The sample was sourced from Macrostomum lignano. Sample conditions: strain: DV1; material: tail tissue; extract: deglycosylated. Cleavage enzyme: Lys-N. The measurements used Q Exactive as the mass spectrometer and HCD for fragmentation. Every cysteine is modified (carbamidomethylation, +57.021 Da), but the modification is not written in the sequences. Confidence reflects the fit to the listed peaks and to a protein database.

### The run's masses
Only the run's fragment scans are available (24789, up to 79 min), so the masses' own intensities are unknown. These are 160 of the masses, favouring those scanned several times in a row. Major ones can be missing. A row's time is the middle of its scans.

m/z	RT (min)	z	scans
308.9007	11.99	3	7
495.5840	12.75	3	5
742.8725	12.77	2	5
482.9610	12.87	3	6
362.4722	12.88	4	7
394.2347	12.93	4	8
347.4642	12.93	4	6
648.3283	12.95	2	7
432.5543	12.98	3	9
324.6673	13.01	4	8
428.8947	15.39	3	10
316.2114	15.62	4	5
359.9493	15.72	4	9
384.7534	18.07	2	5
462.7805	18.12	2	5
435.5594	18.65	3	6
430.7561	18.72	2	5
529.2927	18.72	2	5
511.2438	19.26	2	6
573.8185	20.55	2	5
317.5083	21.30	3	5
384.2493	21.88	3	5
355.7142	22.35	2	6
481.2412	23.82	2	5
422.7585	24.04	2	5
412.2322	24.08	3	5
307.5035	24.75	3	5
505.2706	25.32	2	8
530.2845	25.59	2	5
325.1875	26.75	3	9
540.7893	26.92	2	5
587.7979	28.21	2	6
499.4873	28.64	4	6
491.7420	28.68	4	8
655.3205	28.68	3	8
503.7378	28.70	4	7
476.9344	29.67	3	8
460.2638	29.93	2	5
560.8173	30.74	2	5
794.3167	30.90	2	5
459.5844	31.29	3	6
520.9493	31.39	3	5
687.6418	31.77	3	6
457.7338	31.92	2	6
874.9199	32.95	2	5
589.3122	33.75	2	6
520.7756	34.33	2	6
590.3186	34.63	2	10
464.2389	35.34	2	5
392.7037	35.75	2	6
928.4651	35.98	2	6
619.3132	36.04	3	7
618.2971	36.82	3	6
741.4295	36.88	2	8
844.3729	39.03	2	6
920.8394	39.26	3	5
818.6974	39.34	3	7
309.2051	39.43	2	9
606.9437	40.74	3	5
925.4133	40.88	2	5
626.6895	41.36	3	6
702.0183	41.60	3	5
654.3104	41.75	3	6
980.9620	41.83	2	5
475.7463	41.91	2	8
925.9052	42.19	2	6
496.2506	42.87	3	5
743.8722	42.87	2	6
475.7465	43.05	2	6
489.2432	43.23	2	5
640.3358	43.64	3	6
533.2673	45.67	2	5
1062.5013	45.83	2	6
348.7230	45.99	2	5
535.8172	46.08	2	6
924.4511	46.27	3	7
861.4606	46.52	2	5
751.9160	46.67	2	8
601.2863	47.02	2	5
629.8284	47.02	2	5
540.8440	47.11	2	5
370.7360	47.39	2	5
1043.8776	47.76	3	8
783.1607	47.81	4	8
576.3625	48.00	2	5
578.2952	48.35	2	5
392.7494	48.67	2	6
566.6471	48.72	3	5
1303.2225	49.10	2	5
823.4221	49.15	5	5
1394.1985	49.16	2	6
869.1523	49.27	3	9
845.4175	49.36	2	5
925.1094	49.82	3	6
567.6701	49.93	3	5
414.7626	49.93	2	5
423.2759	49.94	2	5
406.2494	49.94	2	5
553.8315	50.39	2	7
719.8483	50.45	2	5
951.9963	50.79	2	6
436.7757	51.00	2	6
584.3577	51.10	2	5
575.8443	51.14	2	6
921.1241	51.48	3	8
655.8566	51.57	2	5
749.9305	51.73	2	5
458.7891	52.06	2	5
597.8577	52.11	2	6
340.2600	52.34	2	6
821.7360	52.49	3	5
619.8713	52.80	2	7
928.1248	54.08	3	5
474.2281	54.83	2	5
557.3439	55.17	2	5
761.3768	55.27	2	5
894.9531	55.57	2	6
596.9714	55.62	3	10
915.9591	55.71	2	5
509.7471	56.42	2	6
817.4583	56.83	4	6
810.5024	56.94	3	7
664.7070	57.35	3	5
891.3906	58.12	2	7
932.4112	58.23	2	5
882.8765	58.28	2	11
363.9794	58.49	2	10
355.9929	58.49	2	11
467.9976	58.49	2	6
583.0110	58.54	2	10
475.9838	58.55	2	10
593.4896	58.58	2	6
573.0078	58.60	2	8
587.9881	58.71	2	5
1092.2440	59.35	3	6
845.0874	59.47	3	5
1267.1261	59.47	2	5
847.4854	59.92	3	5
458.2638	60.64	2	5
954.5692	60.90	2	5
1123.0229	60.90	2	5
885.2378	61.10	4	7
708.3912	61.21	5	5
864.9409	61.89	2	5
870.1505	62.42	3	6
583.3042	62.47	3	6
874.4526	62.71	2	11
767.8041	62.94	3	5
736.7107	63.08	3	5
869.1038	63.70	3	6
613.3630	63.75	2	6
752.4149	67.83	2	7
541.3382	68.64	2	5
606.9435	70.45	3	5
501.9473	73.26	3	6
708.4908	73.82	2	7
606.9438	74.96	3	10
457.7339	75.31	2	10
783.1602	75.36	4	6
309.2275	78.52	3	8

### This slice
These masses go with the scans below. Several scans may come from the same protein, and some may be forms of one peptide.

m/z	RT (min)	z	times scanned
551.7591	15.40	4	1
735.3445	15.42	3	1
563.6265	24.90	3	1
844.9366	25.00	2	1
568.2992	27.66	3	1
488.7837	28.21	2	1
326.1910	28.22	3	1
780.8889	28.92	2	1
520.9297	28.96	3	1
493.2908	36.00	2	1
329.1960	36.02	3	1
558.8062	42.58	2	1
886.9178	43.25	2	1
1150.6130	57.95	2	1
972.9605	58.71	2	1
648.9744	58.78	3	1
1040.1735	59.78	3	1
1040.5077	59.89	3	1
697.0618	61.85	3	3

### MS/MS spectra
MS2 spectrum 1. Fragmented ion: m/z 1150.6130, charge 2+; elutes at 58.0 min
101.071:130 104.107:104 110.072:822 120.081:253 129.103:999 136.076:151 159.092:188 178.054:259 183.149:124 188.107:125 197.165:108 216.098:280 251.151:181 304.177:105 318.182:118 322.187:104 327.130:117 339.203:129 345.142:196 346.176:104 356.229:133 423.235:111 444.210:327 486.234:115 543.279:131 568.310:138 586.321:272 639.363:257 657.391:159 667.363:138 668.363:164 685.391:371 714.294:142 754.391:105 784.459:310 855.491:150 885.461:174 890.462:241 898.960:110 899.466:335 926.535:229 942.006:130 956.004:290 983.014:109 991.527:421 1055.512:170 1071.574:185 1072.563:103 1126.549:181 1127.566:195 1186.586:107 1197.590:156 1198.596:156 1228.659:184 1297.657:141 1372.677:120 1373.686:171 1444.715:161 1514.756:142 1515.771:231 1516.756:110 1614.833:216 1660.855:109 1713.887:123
Peak labels: 318.182 (y2+ +WL) | 639.363 (y5+ +HLA) | 1071.574 (y9+) | 1186.586 (y10+ +D) | 1372.677 (y12+ +SV) | 1514.756 (y14+ +AA) | 356.229 (b3+ +KIN) | 586.321 (b5+ +TE) | 685.391 (b6+ +V) | 784.459 (b7+ +V) | 855.491 (b8+ +A) | 926.535 (b9+ +A) | 898.960 (b17++) | 339.203 (b3-NH3+) | 568.310 (b5-H2O+) | 668.363 (b6-NH3+) | 1297.657 (b13-NH3+) | 890.462 (b17-NH3++) | 657.391 (a6+) | 322.187 (HLA internal) | 327.130 (NTE-H2O internal) | 345.142 (NTE internal) | 346.176 (PFT internal) | 423.235 (THLA internal) | 444.210 (NTEV internal) | 110.072 (H immonium) | 120.081 (F immonium) | 159.092 (W immonium) | 899.466 (b17++ 13C) | 1373.686 (y12+ 13C) | 1515.771 (y14+ 13C)
Potential peptides: {"KINTEVVAASVDSPFTHLAWL selected as M+2": 0.99}

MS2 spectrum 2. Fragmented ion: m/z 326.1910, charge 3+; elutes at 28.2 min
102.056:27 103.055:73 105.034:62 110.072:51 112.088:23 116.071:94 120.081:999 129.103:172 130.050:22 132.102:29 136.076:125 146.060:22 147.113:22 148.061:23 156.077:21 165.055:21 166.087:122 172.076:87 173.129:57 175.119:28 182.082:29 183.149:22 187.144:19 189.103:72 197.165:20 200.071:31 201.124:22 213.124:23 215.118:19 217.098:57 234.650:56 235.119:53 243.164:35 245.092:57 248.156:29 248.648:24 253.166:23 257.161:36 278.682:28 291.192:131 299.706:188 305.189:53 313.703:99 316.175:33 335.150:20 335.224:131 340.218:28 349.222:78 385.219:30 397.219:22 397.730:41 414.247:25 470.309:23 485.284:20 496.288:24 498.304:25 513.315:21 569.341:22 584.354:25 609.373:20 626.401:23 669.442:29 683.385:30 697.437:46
Peak labels: 166.087 (y1+ +F) | 414.247 (b3+ +KER) | 513.315 (b4+ +V) | 257.161 (b4++) | 626.401 (b5+ +L) | 313.703 (b5++) | 697.437 (b6+ +A) | 349.222 (b6++) | 397.219 (b3-NH3+) | 496.288 (b4-NH3+) | 248.156 (b4-H2O++) | 248.648 (b4-NH3++) | 609.373 (b5-NH3+) | 305.189 (b5-NH3++) | 340.218 (b6-H2O++) | 397.730 (b7-NH3++) | 669.442 (a6+) | 385.219 (ERV internal) | 498.304 (ERVL internal) | 102.056 (E immonium) | 112.088 (R-NH3 immonium) | 120.081 (F immonium)
Potential peptides: {"KERVLANF": 0.99}

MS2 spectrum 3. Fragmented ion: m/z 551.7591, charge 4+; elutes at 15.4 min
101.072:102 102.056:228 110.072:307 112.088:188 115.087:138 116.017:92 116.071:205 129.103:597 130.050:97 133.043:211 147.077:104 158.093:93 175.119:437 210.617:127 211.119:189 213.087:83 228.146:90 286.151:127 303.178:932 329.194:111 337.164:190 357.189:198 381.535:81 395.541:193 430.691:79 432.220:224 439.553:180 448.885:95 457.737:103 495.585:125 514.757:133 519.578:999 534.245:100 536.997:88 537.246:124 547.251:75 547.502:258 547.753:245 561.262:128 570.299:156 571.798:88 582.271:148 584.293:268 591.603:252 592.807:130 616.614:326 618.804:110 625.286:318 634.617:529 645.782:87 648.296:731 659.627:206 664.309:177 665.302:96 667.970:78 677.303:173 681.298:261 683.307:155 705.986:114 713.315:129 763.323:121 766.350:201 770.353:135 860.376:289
Peak labels: 175.119 (y1+ +R) | 303.178 (y2+ +Q) | 432.220 (y3+ +E) | 561.262 (y4+ +E) | 648.296 (y5+ +S) | 763.323 (y6+ +D) | 860.376 (y7+ +P) | 430.691 (y7++) | 645.782 (y10++ +NRC) | 681.298 (y11++ +A) | 766.350 (y13++ +GL) | 616.614 (y15+++ +CR) | 659.627 (y16+++ +E) | 228.146 (b2+ +AR) | 357.189 (b3+ +E) | 337.164 (b5++ +CR) | 457.737 (b8++ +GLA) | 514.757 (b9++ +N) | 592.807 (b10++ +R) | 395.541 (b10+++) | 448.885 (b11+++ +C) | 519.578 (b13+++ +PD) | 591.603 (b15+++ +SE) | 634.617 (b16+++ +E) | 677.303 (b17+++ +Q) | 158.093 (y1-NH3+) | 286.151 (y2-NH3+) | 211.119 (b2-NH3+) | 713.315 (b6-NH3+) | 584.293 (b10-NH3++) | 664.309 (b11-NH3++) | 770.353 (b13-NH3++) | 329.194 (a3+) | 547.251 (p-H2O++++) | 547.502 (p-NH3++++) | 213.087 (PD internal) | 101.072 (Q immonium) | 102.056 (E immonium) | 112.088 (R-NH3 immonium) | 133.043 (C(cam) immonium) | 547.753 (p-NH3++++ 13C)
Potential peptides: {"ARECRGLANRCPDSEEQR": 0.99}

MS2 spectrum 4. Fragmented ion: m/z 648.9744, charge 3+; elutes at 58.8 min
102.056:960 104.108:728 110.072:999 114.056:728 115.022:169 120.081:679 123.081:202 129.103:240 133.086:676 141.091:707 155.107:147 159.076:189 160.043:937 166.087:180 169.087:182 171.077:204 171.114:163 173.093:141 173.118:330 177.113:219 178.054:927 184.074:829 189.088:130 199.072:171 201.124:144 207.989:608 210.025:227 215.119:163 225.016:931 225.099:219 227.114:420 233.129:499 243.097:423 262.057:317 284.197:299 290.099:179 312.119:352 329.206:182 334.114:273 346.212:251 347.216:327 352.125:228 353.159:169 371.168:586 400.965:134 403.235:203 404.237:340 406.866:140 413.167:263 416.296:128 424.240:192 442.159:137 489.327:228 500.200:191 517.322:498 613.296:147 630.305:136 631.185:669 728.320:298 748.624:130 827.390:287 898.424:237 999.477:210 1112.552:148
Peak labels: 371.168 (y4+) | 613.296 (y6+ +EL) | 728.320 (y7+ +D) | 827.390 (y8+ +V) | 898.424 (y9+ +A) | 999.477 (y10+ +T) | 1112.552 (y11+ +L) | 114.056 (b1+ +[Acetyl]-A) | 243.097 (b2+ +E) | 353.159 (y4-H2O+) | 312.119 (b3-H2O+) | 413.167 (b4-H2O+) | 500.200 (b5-H2O+) | 290.099 (SSD internal) | 102.056 (E immonium) | 110.072 (H immonium)
Potential peptides: {"[Acetyl]-AESTSSDILTAVDELHSAG": 0.99}

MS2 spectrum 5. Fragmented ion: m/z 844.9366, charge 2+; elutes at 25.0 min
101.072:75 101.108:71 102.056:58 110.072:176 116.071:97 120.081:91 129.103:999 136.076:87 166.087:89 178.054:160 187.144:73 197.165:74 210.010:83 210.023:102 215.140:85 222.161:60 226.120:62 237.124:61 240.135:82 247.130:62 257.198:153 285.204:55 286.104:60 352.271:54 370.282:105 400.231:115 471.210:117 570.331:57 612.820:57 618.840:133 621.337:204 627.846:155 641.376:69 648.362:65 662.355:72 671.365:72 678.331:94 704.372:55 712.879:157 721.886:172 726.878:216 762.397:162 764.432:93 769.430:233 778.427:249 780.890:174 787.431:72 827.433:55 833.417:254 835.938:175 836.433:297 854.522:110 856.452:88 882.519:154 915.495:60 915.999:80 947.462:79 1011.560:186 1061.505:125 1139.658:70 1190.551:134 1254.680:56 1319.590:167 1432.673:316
Peak labels: 166.087 (y1+ +F) | 237.124 (y2+ +A) | 621.337 (y5+ +RVE) | 833.417 (y7+ +PD) | 947.462 (y8+ +N) | 1061.505 (y9+ +N) | 1190.551 (y10+ +E) | 1319.590 (y11+ +E) | 1432.673 (y12+ +L) | 780.890 (y13++ +K) | 257.198 (b2+ +KK) | 370.282 (b3+ +L) | 856.452 (b7+) | 612.820 (b10++ +PDR) | 662.355 (b11++ +V) | 726.878 (b12++ +E) | 762.397 (b13++ +A) | 352.271 (b3-H2O+) | 101.108 (a1+) | 835.938 (p-H2O++) | 102.056 (E immonium) | 120.081 (F immonium) | 836.433 (p-H2O++ 13C)
Potential peptides: {"KKLEENNPDRVEAF": 0.99}

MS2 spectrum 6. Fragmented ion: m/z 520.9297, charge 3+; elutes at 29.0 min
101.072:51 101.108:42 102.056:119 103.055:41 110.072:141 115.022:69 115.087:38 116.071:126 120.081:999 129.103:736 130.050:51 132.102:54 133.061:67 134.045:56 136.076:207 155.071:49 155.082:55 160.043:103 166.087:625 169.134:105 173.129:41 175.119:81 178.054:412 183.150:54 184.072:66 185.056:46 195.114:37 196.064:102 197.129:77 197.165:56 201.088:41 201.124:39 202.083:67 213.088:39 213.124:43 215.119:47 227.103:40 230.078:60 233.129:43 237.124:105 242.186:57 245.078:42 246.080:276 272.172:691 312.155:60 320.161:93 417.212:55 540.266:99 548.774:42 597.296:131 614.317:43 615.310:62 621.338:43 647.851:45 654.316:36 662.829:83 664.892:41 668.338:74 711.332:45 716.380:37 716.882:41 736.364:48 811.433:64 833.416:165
Against scan 5, this peptide measures about 128.09 Da lighter. Recurring here: that scan's y1+, y2+, y5+ and y7+. Moved by the same mass, divided by the ion's charge: scan 5's b3+ to 242.186 (b2+ here), b10++ to 548.774 (b9++ here), b12++ to 662.829 (b11++ here).
Peak labels: 166.087 (y1+ +F) | 237.124 (y2+ +A) | 621.338 (y5+ +RVE) | 736.364 (y6+ +D) | 833.416 (y7+ +P) | 417.212 (y7++) | 242.186 (b2+ +KL) | 614.317 (b5+ +EEN) | 548.774 (b9++) | 662.829 (b11++ +VE) | 711.332 (b6-NH3+) | 540.266 (b9-NH3++) | 654.316 (b11-NH3++) | 101.108 (a1+) | 597.296 (PDRVE internal) | 668.338 (PDRVEA internal) | 102.056 (E immonium) | 120.081 (F immonium)
Potential peptides: {"KLEENNPDRVEAF": 0.99}

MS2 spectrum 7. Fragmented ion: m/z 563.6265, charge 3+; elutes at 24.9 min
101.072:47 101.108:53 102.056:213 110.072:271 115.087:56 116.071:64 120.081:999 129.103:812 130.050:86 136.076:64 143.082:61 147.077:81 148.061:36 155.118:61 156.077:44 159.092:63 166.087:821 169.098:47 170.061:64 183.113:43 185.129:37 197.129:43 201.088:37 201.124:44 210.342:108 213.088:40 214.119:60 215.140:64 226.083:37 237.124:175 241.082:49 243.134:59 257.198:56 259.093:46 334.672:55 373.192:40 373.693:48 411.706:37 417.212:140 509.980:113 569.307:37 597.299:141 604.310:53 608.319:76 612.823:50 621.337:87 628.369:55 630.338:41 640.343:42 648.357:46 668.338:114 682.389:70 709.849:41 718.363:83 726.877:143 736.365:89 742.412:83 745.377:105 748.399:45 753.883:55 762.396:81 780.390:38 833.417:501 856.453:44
Same neutral mass as scan 5, in a different charge state and at about the same time. Recurring here: scan 5's b7+, b10++, b12++, b13++, y1+, y2+, y5+ and y7+.
Peak labels: 166.087 (y1+ +F) | 237.124 (y2+ +A) | 621.337 (y5+ +RVE) | 736.365 (y6+ +D) | 833.417 (y7+ +P) | 417.212 (y7++) | 257.198 (b2+ +KK) | 129.103 (b2++) | 628.369 (b5+ +LEE) | 742.412 (b6+ +N) | 856.453 (b7+ +N) | 612.823 (b10++ +PDR) | 726.877 (b12++ +VE) | 762.396 (b13++ +A) | 604.310 (y5-NH3+) | 753.883 (b13-NH3++) | 101.108 (a1+) | 201.088 (EA internal) | 213.088 (PD internal) | 215.140 (LE-CO internal) | 241.082 (EE-H2O internal) | 243.134 (LE internal) | 259.093 (EE internal) | 597.299 (PDRVE internal) | 668.338 (PDRVEA internal) | 102.056 (E immonium) | 120.081 (F immonium)
Potential peptides: {"KKLEENNPDRVEAF": 0.99}

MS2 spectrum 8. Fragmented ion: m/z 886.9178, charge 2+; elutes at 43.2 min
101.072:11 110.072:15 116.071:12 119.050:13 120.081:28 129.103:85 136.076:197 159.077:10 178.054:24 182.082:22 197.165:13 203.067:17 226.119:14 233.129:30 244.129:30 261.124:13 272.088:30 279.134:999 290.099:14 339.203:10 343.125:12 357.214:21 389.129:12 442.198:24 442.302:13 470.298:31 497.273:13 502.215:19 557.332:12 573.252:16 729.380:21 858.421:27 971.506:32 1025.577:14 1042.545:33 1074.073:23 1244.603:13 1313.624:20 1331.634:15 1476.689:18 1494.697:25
Peak labels: 182.082 (y1+ +Y) | 279.134 (y2+ +P) | 442.198 (y3+ +Y) | 244.129 (b2+ +KD) | 357.214 (b3+ +L) | 470.298 (b4+ +I) | 557.332 (b5+ +S) | 729.380 (b7+ +GD) | 858.421 (b8+ +E) | 971.506 (b9+ +L) | 1042.545 (b10+ +A) | 1244.603 (b12+ +SD) | 1331.634 (b13+ +S) | 1494.697 (b14+ +Y) | 261.124 (y2-H2O+) | 226.119 (b2-H2O+) | 339.203 (b3-H2O+) | 1313.624 (b13-H2O+) | 1476.689 (b14-H2O+) | 442.302 (a4+) | 159.077 (AS internal) | 203.067 (SD internal) | 272.088 (SDS-H2O internal) | 290.099 (SDS internal) | 389.129 (SGDE internal) | 136.076 (Y immonium)
Potential peptides: {"KDLISGDELASDSYPY": 0.99}

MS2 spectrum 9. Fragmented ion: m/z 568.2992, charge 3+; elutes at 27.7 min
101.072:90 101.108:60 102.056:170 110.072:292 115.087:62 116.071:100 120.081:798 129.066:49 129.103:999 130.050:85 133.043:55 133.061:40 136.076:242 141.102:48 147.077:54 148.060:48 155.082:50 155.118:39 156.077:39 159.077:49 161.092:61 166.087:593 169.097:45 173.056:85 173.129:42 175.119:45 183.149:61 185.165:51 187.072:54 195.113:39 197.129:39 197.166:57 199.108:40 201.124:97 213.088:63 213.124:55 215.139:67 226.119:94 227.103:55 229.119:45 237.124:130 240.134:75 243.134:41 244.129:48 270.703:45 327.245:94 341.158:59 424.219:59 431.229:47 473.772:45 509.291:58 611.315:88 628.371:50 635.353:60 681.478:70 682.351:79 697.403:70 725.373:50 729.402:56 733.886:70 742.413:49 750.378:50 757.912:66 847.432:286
Peak labels: 166.087 (y1+ +F) | 237.124 (y2+ +A) | 635.353 (y5+ +RIE) | 750.378 (y6+ +D) | 847.432 (y7+ +P) | 424.219 (y7++) | 129.103 (b2++ +KK) | 628.371 (b5+ +LEE) | 742.413 (b6+ +N) | 733.886 (b12++) | 101.108 (a1+) | 213.088 (PD internal) | 215.139 (LE-CO internal) | 243.134 (LE internal) | 611.315 (PDRIE internal) | 682.351 (PDRIEA internal) | 102.056 (E immonium) | 120.081 (F immonium)
Potential peptides: {"KKLEENNPDRIEAF": 0.99}

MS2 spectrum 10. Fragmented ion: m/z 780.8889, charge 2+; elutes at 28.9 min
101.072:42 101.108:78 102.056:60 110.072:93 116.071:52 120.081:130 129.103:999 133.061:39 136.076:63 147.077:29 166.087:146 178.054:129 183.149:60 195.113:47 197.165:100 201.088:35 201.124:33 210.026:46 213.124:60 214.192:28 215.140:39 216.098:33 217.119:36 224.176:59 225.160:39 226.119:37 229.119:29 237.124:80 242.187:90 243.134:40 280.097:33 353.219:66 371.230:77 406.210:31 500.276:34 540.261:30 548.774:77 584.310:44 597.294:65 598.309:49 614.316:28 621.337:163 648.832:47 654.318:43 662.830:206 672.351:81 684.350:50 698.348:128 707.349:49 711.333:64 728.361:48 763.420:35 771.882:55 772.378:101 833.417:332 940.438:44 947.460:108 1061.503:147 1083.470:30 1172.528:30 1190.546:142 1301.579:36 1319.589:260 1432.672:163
The same neutral mass as scan 6, in a different charge state and at about the same time. Recurring here: scan 6's b2+, b5+, b9++, b11++, y1+, y2+, y5+ and y7+.
Peak labels: 166.087 (y1+ +F) | 237.124 (y2+ +A) | 621.337 (y5+ +RVE) | 833.417 (y7+ +PD) | 947.460 (y8+ +N) | 1061.503 (y9+ +N) | 1190.546 (y10+ +E) | 1319.589 (y11+ +E) | 1432.672 (y12+ +L) | 242.187 (b2+ +KL) | 371.230 (b3+ +E) | 500.276 (b4+ +E) | 614.316 (b5+ +N) | 728.361 (b6+ +N) | 940.438 (b8+ +PD) | 548.774 (b9++ +R) | 598.309 (b10++ +V) | 662.830 (b11++ +E) | 698.348 (b12++ +A) | 1172.528 (y10-H2O+) | 1301.579 (y11-H2O+) | 224.176 (b2-H2O+) | 225.160 (b2-NH3+) | 353.219 (b3-H2O+) | 597.294 (b5-NH3+) | 711.333 (b6-NH3+) | 540.261 (b9-NH3++) | 654.318 (b11-NH3++) | 101.108 (a1+) | 214.192 (a2+) | 771.882 (p-H2O++) | 772.378 (p-NH3++) | 201.088 (EA internal) | 201.124 (VE-CO internal) | 215.140 (LE-CO internal) | 229.119 (VE internal) | 243.134 (LE internal) | 102.056 (E immonium) | 120.081 (F immonium)
Potential peptides: {"KLEENNPDRVEAF": 0.99}

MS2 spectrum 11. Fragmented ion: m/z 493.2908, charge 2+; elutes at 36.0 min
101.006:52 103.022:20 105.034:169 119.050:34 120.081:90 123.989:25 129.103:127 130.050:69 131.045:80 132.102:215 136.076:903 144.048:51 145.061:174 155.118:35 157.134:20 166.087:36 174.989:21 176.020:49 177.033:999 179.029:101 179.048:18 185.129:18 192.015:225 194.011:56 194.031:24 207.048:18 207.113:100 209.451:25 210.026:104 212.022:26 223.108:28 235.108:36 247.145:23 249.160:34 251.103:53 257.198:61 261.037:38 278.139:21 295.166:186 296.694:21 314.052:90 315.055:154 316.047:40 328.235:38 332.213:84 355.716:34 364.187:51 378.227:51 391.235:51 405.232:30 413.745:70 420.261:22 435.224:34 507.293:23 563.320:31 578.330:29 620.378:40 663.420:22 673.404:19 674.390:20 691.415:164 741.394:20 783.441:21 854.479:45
Peak labels: 132.102 (y1+ +L) | 295.166 (y2+ +Y) | 257.198 (b2+ +KK) | 507.293 (b4+ +SY) | 620.378 (b5+ +L) | 691.415 (b6+ +A) | 854.479 (b7+ +Y) | 673.404 (b6-H2O+) | 674.390 (b6-NH3+) | 663.420 (a6+) | 364.187 (SYL internal) | 435.224 (SYLA internal) | 136.076 (Y immonium)
Potential peptides: {"KKSYLAYL": 0.99}

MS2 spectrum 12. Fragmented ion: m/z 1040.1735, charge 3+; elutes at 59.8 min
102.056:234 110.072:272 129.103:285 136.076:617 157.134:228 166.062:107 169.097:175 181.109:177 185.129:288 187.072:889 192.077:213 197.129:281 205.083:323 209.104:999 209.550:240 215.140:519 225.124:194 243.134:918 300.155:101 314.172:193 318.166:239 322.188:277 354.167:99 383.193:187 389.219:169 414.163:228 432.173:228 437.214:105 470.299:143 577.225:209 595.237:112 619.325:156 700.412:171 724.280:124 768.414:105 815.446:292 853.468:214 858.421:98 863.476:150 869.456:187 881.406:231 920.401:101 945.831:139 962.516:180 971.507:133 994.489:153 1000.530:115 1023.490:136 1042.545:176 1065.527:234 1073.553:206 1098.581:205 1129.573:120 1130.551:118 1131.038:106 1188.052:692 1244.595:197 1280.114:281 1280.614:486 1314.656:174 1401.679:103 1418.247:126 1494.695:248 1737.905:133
Relative to scan 8, the neutral mass is about 1345.68 Da heavier. The peaks in common include scan 8's b4+, b8+, b9+, b10+, b12+ and b14+.
Peak labels: 205.083 (y2+ +EG) | 318.166 (y3+ +I) | 470.299 (b4+) | 858.421 (b8+) | 971.507 (b9+ +L) | 1042.545 (b10+ +A) | 1129.573 (b11+ +S) | 1244.595 (b12+ +D) | 1494.695 (b14+ +SY) | 1023.490 (b18++) | 1188.052 (b21++ +VDD) | 1280.114 (b23++ +IA) | 187.072 (y2-H2O+) | 300.155 (y3-H2O+) | 314.172 (ELA internal) | 389.219 (PYK internal) | 102.056 (E immonium) | 136.076 (Y immonium) | 1280.614 (b23++ 13C)
Potential peptides: {"KDLISGDELASDSYPYKYVDDIAIEIEG": 0.90}

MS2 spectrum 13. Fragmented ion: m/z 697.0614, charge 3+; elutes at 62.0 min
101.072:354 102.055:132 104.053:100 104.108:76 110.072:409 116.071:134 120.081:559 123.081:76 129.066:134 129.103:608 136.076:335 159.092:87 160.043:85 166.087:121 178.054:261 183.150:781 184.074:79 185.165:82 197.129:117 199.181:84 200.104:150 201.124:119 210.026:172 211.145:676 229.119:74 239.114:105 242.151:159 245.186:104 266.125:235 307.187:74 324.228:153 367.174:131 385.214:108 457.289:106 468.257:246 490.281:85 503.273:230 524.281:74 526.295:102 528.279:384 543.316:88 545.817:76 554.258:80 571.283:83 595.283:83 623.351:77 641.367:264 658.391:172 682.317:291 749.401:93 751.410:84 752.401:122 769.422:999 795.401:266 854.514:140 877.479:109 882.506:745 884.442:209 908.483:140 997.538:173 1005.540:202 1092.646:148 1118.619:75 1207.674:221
Peak labels: 468.257 (y4+) | 884.442 (y8+) | 997.538 (y9+ +L) | 1207.674 (y11+ +PL) | 528.279 (b6+) | 641.367 (b7+ +L) | 769.422 (b8+ +Q) | 385.214 (b8++) | 882.506 (b9+ +I) | 490.281 (b10++ +P) | 1092.646 (b11+ +L) | 623.351 (b7-H2O+) | 751.410 (b8-H2O+) | 752.401 (b8-NH3+) | 854.514 (a9+) | 324.228 (IPL internal) | 367.174 (THQ internal) | 101.072 (Q immonium) | 110.072 (H immonium)
Potential peptides: {"KGGLGDLQIPLLSDLTHQIA": 0.90}

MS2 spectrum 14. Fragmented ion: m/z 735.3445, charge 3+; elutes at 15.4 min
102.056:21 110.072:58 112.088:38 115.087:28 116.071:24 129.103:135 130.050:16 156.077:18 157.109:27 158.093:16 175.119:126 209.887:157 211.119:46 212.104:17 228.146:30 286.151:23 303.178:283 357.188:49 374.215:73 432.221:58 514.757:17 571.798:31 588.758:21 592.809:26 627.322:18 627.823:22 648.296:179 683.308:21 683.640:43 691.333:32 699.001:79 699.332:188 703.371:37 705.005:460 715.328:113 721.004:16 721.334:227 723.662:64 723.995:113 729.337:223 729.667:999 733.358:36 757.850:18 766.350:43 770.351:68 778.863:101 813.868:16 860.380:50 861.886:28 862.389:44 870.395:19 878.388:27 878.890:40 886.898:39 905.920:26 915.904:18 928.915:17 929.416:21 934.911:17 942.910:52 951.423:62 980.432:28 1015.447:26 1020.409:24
The same neutral mass as scan 3, in a different charge state and at about the same time. Recurring here: scan 3's b9++, b10++, y1+, y2+, y3+, y5+, y7+ and y13++.
Peak labels: 175.119 (y1+ +R) | 303.178 (y2+ +Q) | 432.221 (y3+ +E) | 648.296 (y5+ +SE) | 860.380 (y7+ +PD) | 1020.409 (y8+ +C) | 588.758 (y9++ +R) | 766.350 (y13++) | 228.146 (b2+ +AR) | 357.188 (b3+ +E) | 514.757 (b9++) | 592.809 (b10++ +R) | 778.863 (b13++ +CPD) | 886.898 (b15++ +SE) | 951.423 (b16++ +E) | 1015.447 (b17++ +Q) | 157.109 (y1-H2O+) | 158.093 (y1-NH3+) | 286.151 (y2-NH3+) | 915.904 (y15-NH3++) | 980.432 (y16-NH3++) | 211.119 (b2-NH3+) | 770.351 (b13-NH3++) | 813.868 (b14-NH3++) | 878.388 (b15-NH3++) | 942.910 (b16-NH3++) | 729.337 (p-H2O+++) | 729.667 (p-NH3+++) | 102.056 (E immonium) | 112.088 (R-NH3 immonium) | 878.890 (b15-NH3++ 13C)
Potential peptides: {"ARECRGLANRCPDSEEQR": 0.99}

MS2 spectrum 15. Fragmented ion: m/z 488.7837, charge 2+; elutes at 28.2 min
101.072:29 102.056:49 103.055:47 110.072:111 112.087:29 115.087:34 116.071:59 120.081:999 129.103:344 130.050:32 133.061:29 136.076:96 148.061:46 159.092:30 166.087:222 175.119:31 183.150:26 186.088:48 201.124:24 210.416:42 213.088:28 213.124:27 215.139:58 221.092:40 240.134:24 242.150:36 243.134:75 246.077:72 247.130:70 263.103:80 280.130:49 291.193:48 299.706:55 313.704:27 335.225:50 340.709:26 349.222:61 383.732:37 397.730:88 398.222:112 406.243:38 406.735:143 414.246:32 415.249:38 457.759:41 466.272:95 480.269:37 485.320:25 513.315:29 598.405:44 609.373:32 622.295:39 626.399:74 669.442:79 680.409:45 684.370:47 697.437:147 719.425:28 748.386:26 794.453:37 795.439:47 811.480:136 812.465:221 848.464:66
Same neutral mass as scan 2, at another charge and at about the same time. Recurring here: that scan's b3+, b4+, b5+, b5++, b6+, b6++ and y1+.
Peak labels: 166.087 (y1+ +F) | 280.130 (y2+ +N) | 719.425 (y6+) | 848.464 (y7+ +E) | 414.246 (b3+ +KER) | 513.315 (b4+ +V) | 626.399 (b5+ +L) | 313.704 (b5++) | 697.437 (b6+ +A) | 349.222 (b6++) | 811.480 (b7+ +N) | 406.243 (b7++) | 263.103 (y2-NH3+) | 240.134 (b2-H2O+) | 609.373 (b5-NH3+) | 680.409 (b6-NH3+) | 340.709 (b6-NH3++) | 794.453 (b7-NH3+) | 397.730 (b7-NH3++) | 485.320 (a4+) | 598.405 (a5+) | 669.442 (a6+) | 480.269 (p-NH3++) | 186.088 (AN internal) | 102.056 (E immonium) | 112.087 (R-NH3 immonium) | 120.081 (F immonium)
Potential peptides: {"KERVLANF": 0.99}

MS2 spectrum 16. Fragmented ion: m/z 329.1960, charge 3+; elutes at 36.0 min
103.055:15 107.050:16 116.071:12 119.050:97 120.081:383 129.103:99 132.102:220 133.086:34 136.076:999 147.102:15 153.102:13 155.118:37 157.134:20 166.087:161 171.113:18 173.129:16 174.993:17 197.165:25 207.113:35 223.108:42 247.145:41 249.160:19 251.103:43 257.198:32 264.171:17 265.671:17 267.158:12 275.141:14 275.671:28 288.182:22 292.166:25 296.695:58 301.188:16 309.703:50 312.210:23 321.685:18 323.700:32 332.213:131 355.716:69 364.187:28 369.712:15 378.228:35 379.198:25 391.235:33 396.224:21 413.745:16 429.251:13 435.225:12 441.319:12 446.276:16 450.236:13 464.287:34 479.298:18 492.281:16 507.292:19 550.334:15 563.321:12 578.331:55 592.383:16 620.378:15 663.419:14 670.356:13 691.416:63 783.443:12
The same neutral mass as scan 11, at another charge and at about the same time. Shared peaks include that scan's b2+, b4+, b5+, b6+ and y1+.
Peak labels: 132.102 (y1+ +L) | 257.198 (b2+ +KK) | 129.103 (b2++) | 507.292 (b4+ +SY) | 620.378 (b5+ +L) | 691.416 (b6+ +A) | 479.298 (a4+) | 592.383 (a5+) | 663.419 (a6+) | 223.108 (SY-CO internal) | 251.103 (SY internal) | 364.187 (SYL internal) | 379.198 (KSY internal) | 435.225 (SYLA internal) | 492.281 (KSYL internal) | 136.076 (Y immonium)
Potential peptides: {"KKSYLAYL": 0.99}

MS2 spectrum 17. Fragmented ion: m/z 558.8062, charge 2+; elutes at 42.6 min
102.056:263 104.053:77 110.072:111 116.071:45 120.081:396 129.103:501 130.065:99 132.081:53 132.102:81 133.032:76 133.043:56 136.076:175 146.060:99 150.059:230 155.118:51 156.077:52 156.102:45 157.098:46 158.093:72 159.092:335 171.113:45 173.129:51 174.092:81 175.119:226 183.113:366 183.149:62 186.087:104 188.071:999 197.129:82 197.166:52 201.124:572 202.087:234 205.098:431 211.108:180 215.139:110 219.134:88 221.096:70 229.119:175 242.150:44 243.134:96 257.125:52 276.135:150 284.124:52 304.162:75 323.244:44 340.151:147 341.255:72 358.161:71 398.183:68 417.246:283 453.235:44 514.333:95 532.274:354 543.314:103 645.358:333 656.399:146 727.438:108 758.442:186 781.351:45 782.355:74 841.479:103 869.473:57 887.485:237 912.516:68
Peak labels: 205.098 (y1+ +W) | 276.135 (y2+ +A) | 341.255 (b3+ +KLV) | 543.314 (b5+ +SD) | 656.399 (b6+ +I) | 727.438 (b7+ +A) | 841.479 (b8+ +N) | 912.516 (b9+ +A) | 323.244 (b3-H2O+) | 159.092 (W immonium)
Potential peptides: {"KLVSDIANAW": 0.99}

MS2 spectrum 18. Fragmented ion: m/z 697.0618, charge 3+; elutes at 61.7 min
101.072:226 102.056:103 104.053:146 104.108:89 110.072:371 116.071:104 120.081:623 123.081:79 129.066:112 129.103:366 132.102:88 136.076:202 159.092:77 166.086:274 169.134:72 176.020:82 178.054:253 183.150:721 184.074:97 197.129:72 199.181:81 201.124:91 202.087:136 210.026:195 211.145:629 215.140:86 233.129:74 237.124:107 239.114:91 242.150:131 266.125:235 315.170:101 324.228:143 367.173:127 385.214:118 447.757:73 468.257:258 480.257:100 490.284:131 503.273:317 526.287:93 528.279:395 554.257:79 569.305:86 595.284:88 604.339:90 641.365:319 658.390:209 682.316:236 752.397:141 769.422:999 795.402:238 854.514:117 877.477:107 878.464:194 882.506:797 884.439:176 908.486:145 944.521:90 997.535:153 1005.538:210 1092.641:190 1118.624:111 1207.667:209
Same precursor as scan 13 and at about the same time. Recurring here: that scan's b8+, b8++, b9+, b10++, b11+, y4+, y9+ and y11+.
Peak labels: 468.257 (y4+) | 569.305 (y5+ +T) | 997.535 (y9+) | 1207.667 (y11+ +PL) | 604.339 (y11++) | 528.279 (b6+) | 641.365 (b7+ +L) | 769.422 (b8+ +Q) | 385.214 (b8++) | 882.506 (b9+ +I) | 490.284 (b10++ +P) | 1092.641 (b11+ +L) | 752.397 (b8-NH3+) | 854.514 (a9+) | 324.228 (IPL internal) | 367.173 (THQ internal) | 480.257 (LTHQ internal) | 526.287 (PLLSD internal) | 101.072 (Q immonium) | 110.072 (H immonium)
Potential peptides: {"KGGLGDLQIPLLSDLTHQIA": 0.90}

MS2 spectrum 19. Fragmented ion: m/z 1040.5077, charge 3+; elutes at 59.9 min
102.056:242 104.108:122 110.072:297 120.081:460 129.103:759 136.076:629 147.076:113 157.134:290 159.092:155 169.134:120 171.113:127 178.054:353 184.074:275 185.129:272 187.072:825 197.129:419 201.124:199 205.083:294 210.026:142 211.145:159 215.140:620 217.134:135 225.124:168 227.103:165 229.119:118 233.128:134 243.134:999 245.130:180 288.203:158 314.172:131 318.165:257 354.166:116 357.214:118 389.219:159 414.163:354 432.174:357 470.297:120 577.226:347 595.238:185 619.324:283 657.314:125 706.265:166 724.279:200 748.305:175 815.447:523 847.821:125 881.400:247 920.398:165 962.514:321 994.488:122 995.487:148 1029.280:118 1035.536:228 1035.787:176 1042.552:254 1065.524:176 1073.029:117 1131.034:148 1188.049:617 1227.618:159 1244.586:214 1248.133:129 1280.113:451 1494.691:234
Peak labels: 205.083 (y2+ +EG) | 318.165 (y3+ +I) | 995.487 (y17++) | 1131.034 (y20++ +LAS) | 357.214 (b3+ +KDL) | 470.297 (b4+ +I) | 1042.552 (b10+) | 1244.586 (b12+ +SD) | 1494.691 (b14+ +SY) | 1073.029 (b19++) | 1188.049 (b21++ +DD) | 1280.113 (b23++ +IA) | 187.072 (y2-H2O+) | 227.103 (b2-NH3+) | 657.314 (b13-H2O++) | 314.172 (ELA internal) | 389.219 (PYK internal) | 102.056 (E immonium) | 136.076 (Y immonium)
Potential peptides: {"KDLISGDELASDSYPYKYVDDIAIEIEG selected as M+1": 0.90}

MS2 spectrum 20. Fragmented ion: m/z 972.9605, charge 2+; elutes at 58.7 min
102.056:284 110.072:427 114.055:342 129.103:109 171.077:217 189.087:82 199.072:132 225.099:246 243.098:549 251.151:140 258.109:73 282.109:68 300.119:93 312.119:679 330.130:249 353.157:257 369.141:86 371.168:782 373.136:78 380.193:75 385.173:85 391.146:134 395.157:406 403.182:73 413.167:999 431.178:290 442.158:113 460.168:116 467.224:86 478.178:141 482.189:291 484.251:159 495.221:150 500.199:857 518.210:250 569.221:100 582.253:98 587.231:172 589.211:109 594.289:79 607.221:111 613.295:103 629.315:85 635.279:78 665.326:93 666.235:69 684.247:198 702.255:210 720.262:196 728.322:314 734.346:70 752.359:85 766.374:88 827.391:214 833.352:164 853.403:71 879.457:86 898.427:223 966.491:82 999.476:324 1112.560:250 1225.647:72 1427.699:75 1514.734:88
The same neutral mass as scan 4, in a different charge state and at about the same time. The peaks in common include scan 4's b2+, y4+, y6+, y7+, y8+, y9+, y10+ and y11+.
Peak labels: 371.168 (y4+) | 484.251 (y5+ +L) | 613.295 (y6+ +E) | 728.322 (y7+ +D) | 827.391 (y8+ +V) | 898.427 (y9+ +A) | 999.476 (y10+ +T) | 1112.560 (y11+ +L) | 1225.647 (y12+ +I) | 1427.699 (y14+ +SD) | 1514.734 (y15+ +S) | 114.055 (b1+ +[Acetyl]-A) | 243.098 (b2+ +E) | 330.130 (b3+ +S) | 431.178 (b4+ +T) | 518.210 (b5+ +S) | 720.262 (b7+ +SD) | 833.352 (b8+ +I) | 353.157 (y4-H2O+) | 312.119 (b3-H2O+) | 413.167 (b4-H2O+) | 500.199 (b5-H2O+) | 587.231 (b6-H2O+) | 702.255 (b7-H2O+) | 403.182 (a4+) | 171.077 (ST-H2O internal) | 189.087 (ST internal) | 225.099 (HS internal) | 251.151 (LH internal) | 380.193 (ELH internal) | 391.146 (TSSD internal) | 467.224 (ELHS internal) | 495.221 (DELH internal) | 102.056 (E immonium) | 110.072 (H immonium)
Potential peptides: {"[Acetyl]-AESTSSDILTAVDELHSAG": 0.99}

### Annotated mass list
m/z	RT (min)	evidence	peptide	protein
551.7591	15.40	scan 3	ARECRGLANRCPDSEEQR	Regulator of microtubule dynamics protein 1 (A0A267EID1)
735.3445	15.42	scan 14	ARECRGLANRCPDSEEQR	Regulator of microtubule dynamics protein 1 (A0A267EID1)
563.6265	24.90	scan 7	KKLEENNPDRVEAF	Translationally-controlled tumor protein homolog (A0A1I8J4X7)
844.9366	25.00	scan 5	KKLEENNPDRVEAF	Translationally-controlled tumor protein homolog (A0A1I8J4X7)
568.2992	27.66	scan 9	KKLEENNPDRIEAF	a variant or close relative of Translationally-controlled tumor protein homolog (A0A1I8J4X7)
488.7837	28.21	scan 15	KERVLANF	Translationally-controlled tumor protein homolog (A0A1I8J4X7)
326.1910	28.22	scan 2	KERVLANF	Translationally-controlled tumor protein homolog (A0A1I8J4X7)
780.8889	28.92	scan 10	KLEENNPDRVEAF	Translationally-controlled tumor protein homolog (A0A1I8J4X7)
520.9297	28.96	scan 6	KLEENNPDRVEAF	Translationally-controlled tumor protein homolog (A0A1I8J4X7)
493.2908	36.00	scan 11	KKSYLAYL	Translationally-controlled tumor protein homolog (A0A1I8J4X7)
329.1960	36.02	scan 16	KKSYLAYL	Translationally-controlled tumor protein homolog (A0A1I8J4X7)
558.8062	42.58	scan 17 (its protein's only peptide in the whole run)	KLVSDIANAW	Alpha-actinin (A0A267DFV1) (rests on one peptide)
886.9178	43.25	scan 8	KDLISGDELASDSYPY	Translationally-controlled tumor protein homolog (A0A1I8J4X7)
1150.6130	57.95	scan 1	KINTEVVAASVDSPFTHLAWL selected as M+2	Thioredoxin peroxidase (A0A267FSE9)
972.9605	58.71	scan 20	[Acetyl]-AESTSSDILTAVDELHSAG	Regulator of microtubule dynamics protein 1 (A0A267EID1)
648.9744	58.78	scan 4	[Acetyl]-AESTSSDILTAVDELHSAG	Regulator of microtubule dynamics protein 1 (A0A267EID1)
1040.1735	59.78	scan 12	KDLISGDELASDSYPYKYVDDIAIEIEG	Translationally-controlled tumor protein homolog (A0A1I8J4X7)
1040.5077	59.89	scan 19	KDLISGDELASDSYPYKYVDDIAIEIEG selected as M+1	Translationally-controlled tumor protein homolog (A0A1I8J4X7)
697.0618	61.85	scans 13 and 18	KGGLGDLQIPLLSDLTHQIA	Thioredoxin peroxidase (A0A267FSE9)

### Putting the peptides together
- Scans 1, 13 and 18: 2 peptides of Thioredoxin peroxidase (BOX15_Mlig014407g2, A0A267FSE9). These scans cover residues 146-166 and 172-191 of its 281 residues.
- Scans 2, 5, 6, 7, 8, 9, 10, 11, 12, 15, 16 and 19: 7 peptides of Translationally-controlled tumor protein homolog (A0A1I8J4X7) or of its close relatives.
- Scans 3, 4, 14 and 20: 2 peptides of Regulator of microtubule dynamics protein 1 (BOX15_Mlig023913g1, A0A267EID1). These scans cover residues 11-29 and 56-73 of its 244 residues.